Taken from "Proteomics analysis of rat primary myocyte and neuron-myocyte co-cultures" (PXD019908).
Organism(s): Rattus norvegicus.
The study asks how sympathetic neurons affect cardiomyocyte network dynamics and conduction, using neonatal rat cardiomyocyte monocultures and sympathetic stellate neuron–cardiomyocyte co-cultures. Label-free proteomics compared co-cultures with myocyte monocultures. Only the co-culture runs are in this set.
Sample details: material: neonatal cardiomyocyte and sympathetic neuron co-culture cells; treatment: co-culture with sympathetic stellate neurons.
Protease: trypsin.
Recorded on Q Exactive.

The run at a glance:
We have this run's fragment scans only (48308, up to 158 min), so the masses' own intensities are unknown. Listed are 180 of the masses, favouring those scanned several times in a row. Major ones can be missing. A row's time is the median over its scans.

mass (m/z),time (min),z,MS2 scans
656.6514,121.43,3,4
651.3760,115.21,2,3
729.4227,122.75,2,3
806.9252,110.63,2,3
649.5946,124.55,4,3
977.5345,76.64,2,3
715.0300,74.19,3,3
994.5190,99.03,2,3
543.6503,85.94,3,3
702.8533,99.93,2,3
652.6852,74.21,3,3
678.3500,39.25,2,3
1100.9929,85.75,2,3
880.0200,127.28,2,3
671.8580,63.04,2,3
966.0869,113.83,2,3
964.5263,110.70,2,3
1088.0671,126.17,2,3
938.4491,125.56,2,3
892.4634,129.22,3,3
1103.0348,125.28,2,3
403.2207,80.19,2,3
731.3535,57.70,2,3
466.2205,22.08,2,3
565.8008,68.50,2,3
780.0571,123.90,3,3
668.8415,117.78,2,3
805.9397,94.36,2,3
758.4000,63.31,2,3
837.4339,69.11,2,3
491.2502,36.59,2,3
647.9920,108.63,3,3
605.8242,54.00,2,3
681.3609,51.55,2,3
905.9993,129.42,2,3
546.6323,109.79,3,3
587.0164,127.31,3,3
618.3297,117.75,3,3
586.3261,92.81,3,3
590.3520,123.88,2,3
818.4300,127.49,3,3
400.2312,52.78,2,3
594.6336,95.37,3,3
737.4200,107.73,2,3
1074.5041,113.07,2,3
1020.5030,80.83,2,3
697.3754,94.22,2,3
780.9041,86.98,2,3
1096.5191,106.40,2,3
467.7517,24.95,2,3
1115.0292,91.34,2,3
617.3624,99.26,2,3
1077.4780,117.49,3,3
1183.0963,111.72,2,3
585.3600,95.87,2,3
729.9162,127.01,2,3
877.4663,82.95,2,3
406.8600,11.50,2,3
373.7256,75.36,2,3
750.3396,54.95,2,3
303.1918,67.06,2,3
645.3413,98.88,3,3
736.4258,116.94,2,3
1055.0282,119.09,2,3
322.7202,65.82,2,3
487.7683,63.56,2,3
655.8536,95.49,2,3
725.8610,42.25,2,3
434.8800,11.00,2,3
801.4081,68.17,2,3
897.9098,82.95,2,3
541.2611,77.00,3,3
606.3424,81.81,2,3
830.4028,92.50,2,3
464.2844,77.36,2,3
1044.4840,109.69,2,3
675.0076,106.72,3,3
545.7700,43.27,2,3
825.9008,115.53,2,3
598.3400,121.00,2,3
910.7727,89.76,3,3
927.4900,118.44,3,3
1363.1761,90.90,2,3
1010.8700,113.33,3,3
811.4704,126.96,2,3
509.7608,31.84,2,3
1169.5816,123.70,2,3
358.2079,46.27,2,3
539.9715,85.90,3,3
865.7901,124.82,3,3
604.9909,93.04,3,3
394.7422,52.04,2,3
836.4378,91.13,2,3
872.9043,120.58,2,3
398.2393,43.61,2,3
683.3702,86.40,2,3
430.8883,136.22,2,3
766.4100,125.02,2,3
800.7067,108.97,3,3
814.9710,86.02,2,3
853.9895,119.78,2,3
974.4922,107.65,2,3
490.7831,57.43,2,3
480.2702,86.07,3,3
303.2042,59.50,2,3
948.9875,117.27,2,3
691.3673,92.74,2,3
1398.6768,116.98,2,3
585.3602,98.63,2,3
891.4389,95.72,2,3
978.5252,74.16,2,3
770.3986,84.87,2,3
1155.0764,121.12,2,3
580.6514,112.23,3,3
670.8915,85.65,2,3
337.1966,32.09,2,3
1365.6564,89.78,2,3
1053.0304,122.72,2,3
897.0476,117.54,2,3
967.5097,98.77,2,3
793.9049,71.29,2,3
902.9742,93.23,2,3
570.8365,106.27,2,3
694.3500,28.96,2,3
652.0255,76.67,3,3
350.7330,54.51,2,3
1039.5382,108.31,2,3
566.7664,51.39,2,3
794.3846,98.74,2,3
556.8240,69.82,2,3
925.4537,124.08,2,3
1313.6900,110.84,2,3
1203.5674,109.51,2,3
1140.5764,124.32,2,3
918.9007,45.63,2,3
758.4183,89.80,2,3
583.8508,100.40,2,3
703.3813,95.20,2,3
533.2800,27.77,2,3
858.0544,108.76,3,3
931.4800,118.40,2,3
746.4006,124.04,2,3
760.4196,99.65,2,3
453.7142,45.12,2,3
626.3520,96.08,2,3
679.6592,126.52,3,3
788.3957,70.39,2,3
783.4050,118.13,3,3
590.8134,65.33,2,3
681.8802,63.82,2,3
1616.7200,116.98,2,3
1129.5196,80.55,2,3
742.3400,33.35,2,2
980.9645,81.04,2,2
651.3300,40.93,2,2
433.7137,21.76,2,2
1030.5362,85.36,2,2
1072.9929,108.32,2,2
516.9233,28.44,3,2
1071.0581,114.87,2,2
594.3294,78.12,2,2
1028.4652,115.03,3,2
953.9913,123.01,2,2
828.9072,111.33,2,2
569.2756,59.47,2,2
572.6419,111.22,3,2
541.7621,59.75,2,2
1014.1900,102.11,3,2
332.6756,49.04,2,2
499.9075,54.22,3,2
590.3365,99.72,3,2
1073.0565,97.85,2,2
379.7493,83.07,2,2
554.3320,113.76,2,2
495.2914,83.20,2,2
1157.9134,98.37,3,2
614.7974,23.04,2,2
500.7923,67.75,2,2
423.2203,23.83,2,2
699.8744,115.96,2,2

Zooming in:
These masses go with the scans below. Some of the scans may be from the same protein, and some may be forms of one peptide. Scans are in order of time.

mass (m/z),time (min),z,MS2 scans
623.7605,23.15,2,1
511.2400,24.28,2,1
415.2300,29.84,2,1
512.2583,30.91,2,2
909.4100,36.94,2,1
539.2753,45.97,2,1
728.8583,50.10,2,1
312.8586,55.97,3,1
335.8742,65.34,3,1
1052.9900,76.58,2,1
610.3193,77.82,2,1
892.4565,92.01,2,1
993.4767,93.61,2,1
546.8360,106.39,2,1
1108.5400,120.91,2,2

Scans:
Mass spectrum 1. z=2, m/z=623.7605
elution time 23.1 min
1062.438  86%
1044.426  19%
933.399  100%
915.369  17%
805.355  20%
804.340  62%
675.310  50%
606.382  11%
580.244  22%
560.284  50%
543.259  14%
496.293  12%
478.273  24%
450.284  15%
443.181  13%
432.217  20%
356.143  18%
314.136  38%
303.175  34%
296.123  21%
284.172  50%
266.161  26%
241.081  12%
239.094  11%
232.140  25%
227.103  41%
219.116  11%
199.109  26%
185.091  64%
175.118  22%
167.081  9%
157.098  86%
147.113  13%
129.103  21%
Peak assignments: a2+ = 157.098 | b2-H2O+ = 167.081 | y1+ = 175.118 | b2+ = 185.091 | PE-CO internal = 199.109 | PE internal = 227.103 | y2+ = 232.140 | b3-H2O+ = 296.123 | y3+ = 303.175 | b3+ = 314.136 | PEE internal = 356.143 | y4+ = 432.217 | b4+ = 443.181 | y5-NH3+ = 543.259 | y5+ = 560.284 | y10++ = 580.244 | y6+ = 675.310 | y7+ = 804.340 | y8-H2O+ = 915.369 | y8+ = 933.399 | y9-H2O+ = 1044.426 | y9+ = 1062.438
Ranked matches:
#1 SPEEEDQEAGR (prob. 99%)

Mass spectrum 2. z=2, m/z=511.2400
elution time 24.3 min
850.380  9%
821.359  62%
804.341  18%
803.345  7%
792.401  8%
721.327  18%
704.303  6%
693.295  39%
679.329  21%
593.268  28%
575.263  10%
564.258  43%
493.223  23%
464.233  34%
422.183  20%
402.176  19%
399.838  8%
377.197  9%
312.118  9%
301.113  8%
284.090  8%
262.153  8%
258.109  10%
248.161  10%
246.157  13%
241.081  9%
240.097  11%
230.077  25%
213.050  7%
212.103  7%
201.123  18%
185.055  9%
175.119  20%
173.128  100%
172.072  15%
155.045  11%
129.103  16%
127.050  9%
Peak assignments: a2+ = 173.128 | y1+ = 175.119 | b2+ = 201.123 | QE-H2O internal = 240.097 | QE internal = 258.109 | y2+ = 262.153 | y7-H2O++ = 402.176 | y3+ = 422.183 | y4+ = 493.223 | y5+ = 564.258 | y6+ = 693.295 | y7-H2O+ = 803.345 | y7-NH3+ = 804.341 | y7+ = 821.359
Ranked matches:
#1 TVQEAAC(+57.02)SR (prob. 99%)
Probable second peptide in the scan: GNEQESMAR/2 at m/z 511.22, with b2+ = 172.072 | y2+ = 246.157 | b3+ = 301.113 | y3+ = 377.197 | y4+ = 464.233 | y6+ = 721.327 | y7+ = 850.380

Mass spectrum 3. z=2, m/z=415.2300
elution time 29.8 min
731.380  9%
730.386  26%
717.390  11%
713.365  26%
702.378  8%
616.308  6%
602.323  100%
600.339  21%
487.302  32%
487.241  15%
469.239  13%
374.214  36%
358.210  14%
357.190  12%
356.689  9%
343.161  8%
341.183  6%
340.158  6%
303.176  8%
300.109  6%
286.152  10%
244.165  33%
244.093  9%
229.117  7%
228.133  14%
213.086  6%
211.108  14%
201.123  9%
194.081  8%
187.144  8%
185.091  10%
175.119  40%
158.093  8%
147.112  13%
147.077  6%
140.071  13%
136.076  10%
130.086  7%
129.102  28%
Peak assignments: y1-NH3+ = 158.093 | y1+ = 175.119 | DI-CO internal = 201.123 | b2-NH3+ = 211.108 | b2+ = 228.133 | DI internal = 229.117 | QD internal = 244.093 | y2-NH3+ = 286.152 | y2+ = 303.176 | b3+ = 343.161 | y6-H2O++ = 356.689 | y3-NH3+ = 357.190 | y3+ = 374.214 | y4+ = 487.302 | y5+ = 602.323 | y6-NH3+ = 713.365 | y6+ = 730.386
Ranked matches:
#1 VQDIAQR (prob. 99%)

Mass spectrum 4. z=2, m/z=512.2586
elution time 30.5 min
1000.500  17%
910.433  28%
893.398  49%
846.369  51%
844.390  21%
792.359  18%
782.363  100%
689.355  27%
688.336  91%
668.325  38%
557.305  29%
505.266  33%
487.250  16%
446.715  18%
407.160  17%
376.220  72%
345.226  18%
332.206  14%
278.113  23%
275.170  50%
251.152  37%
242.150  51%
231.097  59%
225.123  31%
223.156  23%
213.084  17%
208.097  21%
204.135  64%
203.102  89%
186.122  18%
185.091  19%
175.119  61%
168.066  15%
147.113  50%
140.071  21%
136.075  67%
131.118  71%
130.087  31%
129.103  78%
Peak assignments: y1-H2O+ = 129.103 | y1-NH3+ = 130.087 | imm. Y = 136.075 | y1+ = 147.113 | y2-H2O+ = 186.122 | ET-CO internal = 203.102 | y2+ = 204.135 | b2-NH3+ = 225.123 | ET internal = 231.097 | b2+ = 242.150 | y3+ = 275.170 | NY internal = 278.113 | y4+ = 376.220 | NYE internal = 407.160 | y8-H2O++ = 446.715 | y5-H2O+ = 487.250 | y5+ = 505.266 | y6+ = 668.325 | y7+ = 782.363 | y8-NH3+ = 893.398 | y8+ = 910.433
Ranked matches:
#1 IQNYETAGK (prob. 99%)

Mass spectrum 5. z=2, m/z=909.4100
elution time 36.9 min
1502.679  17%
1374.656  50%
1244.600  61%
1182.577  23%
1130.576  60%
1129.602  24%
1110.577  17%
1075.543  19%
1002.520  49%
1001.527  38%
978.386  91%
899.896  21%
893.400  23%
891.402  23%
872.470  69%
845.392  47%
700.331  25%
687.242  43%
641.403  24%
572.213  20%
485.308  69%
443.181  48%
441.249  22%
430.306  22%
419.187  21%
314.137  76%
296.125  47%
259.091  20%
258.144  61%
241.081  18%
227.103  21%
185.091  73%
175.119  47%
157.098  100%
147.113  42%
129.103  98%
Peak assignments: y1-H2O+ = 129.103 | y1+ = 147.113 | a2+ = 157.098 | b2+ = 185.091 | PE internal = 227.103 | EE-H2O internal = 241.081 | y2-NH3+ = 258.144 | EE internal = 259.091 | b3-H2O+ = 296.125 | b3+ = 314.137 | b4+ = 443.181 | y4+ = 485.308 | b5+ = 572.213 | y5+ = 641.403 | b6+ = 687.242 | y7+ = 872.470 | prec-NH3++ = 899.896 | y8+ = 1001.527 | y10+ = 1244.600 | y12+ = 1502.679
Ranked matches:
#1 SPEEEDQEAC(+57.02)RPLQK isolated at M+2 (prob. 99%)

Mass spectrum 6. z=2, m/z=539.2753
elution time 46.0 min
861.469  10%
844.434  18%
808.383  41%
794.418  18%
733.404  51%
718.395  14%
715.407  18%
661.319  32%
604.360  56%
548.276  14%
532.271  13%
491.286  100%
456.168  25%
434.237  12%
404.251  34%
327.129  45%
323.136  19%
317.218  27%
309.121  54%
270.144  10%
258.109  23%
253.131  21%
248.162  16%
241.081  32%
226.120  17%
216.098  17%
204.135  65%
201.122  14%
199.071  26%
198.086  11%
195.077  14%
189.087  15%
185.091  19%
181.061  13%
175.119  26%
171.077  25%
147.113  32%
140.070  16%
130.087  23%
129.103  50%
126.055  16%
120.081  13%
Peak assignments: y1-H2O+ = 129.103 | y1-NH3+ = 130.087 | y1+ = 147.113 | a2+ = 189.087 | SQ-H2O internal = 198.086 | b2-H2O+ = 199.071 | LS internal = 201.122 | y2+ = 204.135 | SQ internal = 216.098 | QE internal = 258.109 | y3+ = 317.218 | b3-H2O+ = 327.129 | y4+ = 404.251 | b4-H2O+ = 456.168 | y5+ = 491.286 | y6+ = 604.360 | y7-H2O+ = 715.407 | y7+ = 733.404 | y8-NH3+ = 844.434 | y8+ = 861.469
Ranked matches:
#1 ESQELSSLGK (prob. 99%)

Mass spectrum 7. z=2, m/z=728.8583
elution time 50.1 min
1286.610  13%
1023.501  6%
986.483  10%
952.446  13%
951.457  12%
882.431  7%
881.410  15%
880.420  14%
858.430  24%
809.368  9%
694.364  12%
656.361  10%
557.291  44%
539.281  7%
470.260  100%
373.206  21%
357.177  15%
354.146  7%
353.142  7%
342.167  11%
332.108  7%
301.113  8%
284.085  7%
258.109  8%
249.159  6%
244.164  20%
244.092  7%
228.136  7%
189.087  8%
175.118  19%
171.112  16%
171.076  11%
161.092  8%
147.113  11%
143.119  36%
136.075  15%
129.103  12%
Peak assignments: y1-H2O+ = 129.103 | a2+ = 143.119 | y1+ = 147.113 | b2+ = 171.112 | b3+ = 228.136 | NE internal = 244.092 | EQ internal = 258.109 | GNE internal = 301.113 | y3+ = 373.206 | y4+ = 470.260 | y5-H2O+ = 539.281 | y5+ = 557.291 | y6+ = 656.361 | y8+ = 858.430 | b9-H2O+ = 882.431 | y9+ = 986.483 | y12+ = 1286.610
Ranked matches:
#1 AVGNEQMAVSPPEK (prob. 99%)

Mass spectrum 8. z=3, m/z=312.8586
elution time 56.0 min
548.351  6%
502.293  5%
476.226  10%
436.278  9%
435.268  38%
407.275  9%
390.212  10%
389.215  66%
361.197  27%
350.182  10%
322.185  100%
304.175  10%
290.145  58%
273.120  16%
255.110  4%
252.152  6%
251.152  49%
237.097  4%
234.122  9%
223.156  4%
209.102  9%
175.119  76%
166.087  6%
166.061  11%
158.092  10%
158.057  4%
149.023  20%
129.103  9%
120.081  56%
Peak assignments: y1-NH3+ = 158.092 | y1+ = 175.119 | HA internal = 209.102 | a2+ = 223.156 | b2+ = 251.152 | y2-NH3+ = 273.120 | y2+ = 290.145 | b3-H2O+ = 304.175 | b3+ = 322.185 | y3+ = 389.215 | a4+ = 407.275 | b4+ = 435.268 | y4+ = 502.293 | b5+ = 548.351
Ranked matches:
#1 IHALLVDR (prob. 99%)

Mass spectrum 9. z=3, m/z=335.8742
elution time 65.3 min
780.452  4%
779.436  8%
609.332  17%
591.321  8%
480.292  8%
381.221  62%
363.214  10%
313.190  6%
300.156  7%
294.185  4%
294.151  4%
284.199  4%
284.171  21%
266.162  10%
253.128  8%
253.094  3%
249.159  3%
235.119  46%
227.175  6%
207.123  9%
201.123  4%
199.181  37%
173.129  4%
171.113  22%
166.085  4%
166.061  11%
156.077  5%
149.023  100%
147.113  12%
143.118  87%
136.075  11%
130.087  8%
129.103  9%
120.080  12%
Peak assignments: y1-H2O+ = 129.103 | y1-NH3+ = 130.087 | y1+ = 147.113 | a2+ = 199.181 | b2+ = 227.175 | y2-H2O+ = 266.162 | y2+ = 284.171 | b3+ = 284.199 | GIE internal = 300.156 | y3-H2O+ = 363.214 | y3+ = 381.221 | y4+ = 480.292 | y5-H2O+ = 591.321 | y5+ = 609.332 | y7+ = 779.436
Ranked matches:
#1 LIGIEVPHK (prob. 99%)

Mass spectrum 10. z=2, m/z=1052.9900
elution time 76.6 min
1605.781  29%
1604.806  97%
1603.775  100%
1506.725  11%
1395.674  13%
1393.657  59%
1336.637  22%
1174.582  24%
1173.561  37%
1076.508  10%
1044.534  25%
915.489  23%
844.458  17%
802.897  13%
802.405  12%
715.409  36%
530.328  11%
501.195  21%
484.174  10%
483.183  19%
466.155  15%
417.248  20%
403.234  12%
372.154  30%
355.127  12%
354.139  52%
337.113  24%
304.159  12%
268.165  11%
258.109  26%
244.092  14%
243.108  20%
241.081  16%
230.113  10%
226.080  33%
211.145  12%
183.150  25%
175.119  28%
Peak assignments: y1+ = 175.119 | PL-CO internal = 183.150 | PL internal = 211.145 | b2-H2O+ = 226.080 | QE-CO internal = 230.113 | NQ internal = 243.108 | b2+ = 244.092 | QE internal = 258.109 | PLG internal = 268.165 | y2+ = 304.159 | b3-H2O+ = 354.139 | b3-NH3+ = 355.127 | b3+ = 372.154 | y3+ = 417.248 | b4-H2O+ = 483.183 | b4-NH3+ = 484.174 | b4+ = 501.195 | y4+ = 530.328 | y6+ = 715.409 | y14++ = 802.405 | y7+ = 844.458 | y8+ = 915.489 | y9+ = 1044.534 | y10+ = 1173.561 | y11+ = 1336.637 | y12+ = 1393.657 | y13+ = 1506.725 | y14+ = 1603.775
Ranked matches:
#1 ENQEPLGYEEAEGQILER isolated at M+1 (prob. 99%)

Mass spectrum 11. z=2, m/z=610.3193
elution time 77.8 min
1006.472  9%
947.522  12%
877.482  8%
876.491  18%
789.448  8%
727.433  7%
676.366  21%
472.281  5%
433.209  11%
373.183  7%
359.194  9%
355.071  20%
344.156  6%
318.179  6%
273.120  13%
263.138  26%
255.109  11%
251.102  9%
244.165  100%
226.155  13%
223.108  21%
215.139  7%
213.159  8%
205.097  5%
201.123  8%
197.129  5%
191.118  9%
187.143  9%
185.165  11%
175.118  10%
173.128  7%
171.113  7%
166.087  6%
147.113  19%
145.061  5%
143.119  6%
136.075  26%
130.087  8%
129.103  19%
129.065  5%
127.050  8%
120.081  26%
Peak assignments: imm. F = 120.081 | b2-H2O+ = 127.050 | y1-H2O+ = 129.103 | y1-NH3+ = 130.087 | LG-CO internal = 143.119 | b2+ = 145.061 | y1+ = 147.113 | LG internal = 171.113 | SL-CO internal = 173.128 | SL internal = 201.123 | GF internal = 205.097 | y2-H2O+ = 226.155 | y2+ = 244.165 | b3-H2O+ = 255.109 | b3+ = 273.120 | b4+ = 344.156 | y3+ = 359.194 | GFLD internal = 433.209 | y4+ = 472.281 | y6+ = 676.366 | y7+ = 789.448 | y8+ = 876.491 | y9+ = 947.522
Ranked matches:
#1 GSQASLGFLDPK (prob. 99%)

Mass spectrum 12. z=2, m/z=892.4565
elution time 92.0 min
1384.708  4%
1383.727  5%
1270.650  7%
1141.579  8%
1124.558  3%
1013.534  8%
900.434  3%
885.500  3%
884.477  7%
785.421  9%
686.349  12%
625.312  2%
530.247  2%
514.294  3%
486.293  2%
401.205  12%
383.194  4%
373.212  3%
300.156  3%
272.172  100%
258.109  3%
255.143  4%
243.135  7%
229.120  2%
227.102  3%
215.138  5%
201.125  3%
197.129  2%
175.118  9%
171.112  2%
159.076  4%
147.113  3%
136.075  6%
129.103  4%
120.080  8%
Peak assignments: b2+ = 159.076 | GL internal = 171.112 | y1+ = 175.118 | EV-CO internal = 201.125 | LE-CO internal = 215.138 | EV internal = 229.120 | LE internal = 243.135 | y2-NH3+ = 255.143 | EQ internal = 258.109 | y2+ = 272.172 | GLE internal = 300.156 | a4+ = 373.212 | b4-H2O+ = 383.194 | b4+ = 401.205 | a5+ = 486.293 | b5+ = 514.294 | b6-H2O+ = 625.312 | y6+ = 686.349 | y7+ = 785.421 | y8+ = 884.477 | b8+ = 900.434 | y9+ = 1013.534 | y10-NH3+ = 1124.558 | y10+ = 1141.579 | y11+ = 1270.650 | y12+ = 1383.727
Ranked matches:
#1 TGLELEQEVVGLEDPR (prob. 99%)

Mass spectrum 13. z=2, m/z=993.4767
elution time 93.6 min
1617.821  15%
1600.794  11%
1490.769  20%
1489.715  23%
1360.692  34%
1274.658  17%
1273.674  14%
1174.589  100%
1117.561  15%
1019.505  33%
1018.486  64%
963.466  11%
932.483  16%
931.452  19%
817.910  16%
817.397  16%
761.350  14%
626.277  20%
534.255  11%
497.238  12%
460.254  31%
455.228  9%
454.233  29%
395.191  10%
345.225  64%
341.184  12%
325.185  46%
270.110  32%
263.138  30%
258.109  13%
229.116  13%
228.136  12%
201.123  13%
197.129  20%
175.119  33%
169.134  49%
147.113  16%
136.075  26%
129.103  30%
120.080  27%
Peak assignments: PV-CO internal = 169.134 | y1+ = 175.119 | PV internal = 197.129 | VQ internal = 228.136 | QE internal = 258.109 | b3+ = 270.110 | PVQ internal = 325.185 | y3+ = 345.225 | PVQE internal = 454.233 | y4+ = 460.254 | b5+ = 497.238 | b6+ = 626.277 | y6+ = 761.350 | y8+ = 931.452 | y9+ = 1018.486 | y10+ = 1117.561 | y11+ = 1174.589 | y12+ = 1273.674 | y13+ = 1360.692 | y14+ = 1489.715
Ranked matches:
#1 GDPVQESVGVSGLWDDGLR (prob. 99%)

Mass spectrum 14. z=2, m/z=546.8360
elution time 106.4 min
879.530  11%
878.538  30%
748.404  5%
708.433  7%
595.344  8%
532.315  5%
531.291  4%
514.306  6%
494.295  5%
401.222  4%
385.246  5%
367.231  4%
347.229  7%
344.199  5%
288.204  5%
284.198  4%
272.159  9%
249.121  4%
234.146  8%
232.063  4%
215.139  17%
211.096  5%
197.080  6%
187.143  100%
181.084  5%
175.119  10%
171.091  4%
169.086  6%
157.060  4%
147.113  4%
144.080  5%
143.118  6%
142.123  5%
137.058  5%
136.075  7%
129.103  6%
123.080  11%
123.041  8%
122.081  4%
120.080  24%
Peak assignments: imm. F = 120.080 | y1-H2O+ = 129.103 | y1+ = 147.113 | a2+ = 187.143 | b2+ = 215.139 | y2+ = 234.146 | b3+ = 272.159 | IGL internal = 284.198 | y3+ = 347.229 | b4-H2O+ = 367.231 | b4+ = 385.246 | y4+ = 494.295 | y5+ = 595.344 | y6+ = 708.433 | y8+ = 878.538
Ranked matches:
#1 TIGLLTFISK (prob. 99%)

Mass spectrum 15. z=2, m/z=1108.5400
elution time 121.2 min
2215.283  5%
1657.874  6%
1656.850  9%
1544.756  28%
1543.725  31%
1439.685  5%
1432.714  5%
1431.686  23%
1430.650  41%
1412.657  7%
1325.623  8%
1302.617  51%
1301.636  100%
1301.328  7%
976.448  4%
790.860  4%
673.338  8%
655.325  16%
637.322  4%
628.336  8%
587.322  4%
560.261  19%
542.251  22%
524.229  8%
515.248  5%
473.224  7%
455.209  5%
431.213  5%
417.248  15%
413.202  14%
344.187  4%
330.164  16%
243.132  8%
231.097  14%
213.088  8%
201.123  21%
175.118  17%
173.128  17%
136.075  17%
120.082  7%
Peak assignments: a2+ = 173.128 | y1+ = 175.118 | b2+ = 201.123 | ET-H2O internal = 213.088 | ET internal = 231.097 | LE internal = 243.132 | b3+ = 330.164 | b4-H2O+ = 413.202 | y3+ = 417.248 | b4+ = 431.213 | LETE internal = 473.224 | y4-NH3+ = 515.248 | b5-H2O+ = 542.251 | b5+ = 560.261 | b6-H2O+ = 655.325 | b6+ = 673.338 | y11+ = 1301.636 | y12-H2O+ = 1412.657 | y12+ = 1430.650 | y13+ = 1543.725 | y14+ = 1656.850
Ranked matches:
#1 SLETEIIEPLETAEEDLER (prob. 99%)

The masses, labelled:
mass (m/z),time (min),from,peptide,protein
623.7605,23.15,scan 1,SPEEEDQEAGR,Nes
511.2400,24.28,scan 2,TVQEAAC(+57.02)SR,Nes
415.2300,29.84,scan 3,VQDIAQR,Nes
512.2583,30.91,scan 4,IQNYETAGK,Nes
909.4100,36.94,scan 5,SPEEEDQEAC(+57.02)RPLQK isolated at M+2,Nes
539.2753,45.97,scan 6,ESQELSSLGK,Nes
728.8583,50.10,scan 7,AVGNEQMAVSPPEK,Nes
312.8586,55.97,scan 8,IHALLVDR,Srl
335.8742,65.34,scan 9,LIGIEVPHK,Srl
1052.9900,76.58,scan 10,ENQEPLGYEEAEGQILER isolated at M+1,Nes
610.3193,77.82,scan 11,GSQASLGFLDPK,Nes
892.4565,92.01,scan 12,TGLELEQEVVGLEDPR,Nes
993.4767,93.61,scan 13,GDPVQESVGVSGLWDDGLR,Nes
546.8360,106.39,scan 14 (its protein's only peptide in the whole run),TIGLLTFISK,"RCG60306, isoform CRA_b (A6HRX4) (rests on one peptide)"
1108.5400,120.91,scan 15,SLETEIIEPLETAEEDLER,Nes

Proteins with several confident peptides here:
- Scans 1, 2, 3, 4, 5, 6, 7, 10, 11, 12, 13 and 15: 12 peptides of Nestin (Nes, P21263). These scans cover residues 105-113, 320-331, 548-556, 685-717, 729-739, 1092-1105, 1145-1163, 1210-1219, 1381-1396 and 1727-1752 of its 1893 residues.
- Scans 8 and 9: 2 peptides of Sarcalumenin (Srl, F1LWG8). These scans cover residues 604-612 and 773-780 of its 904 residues.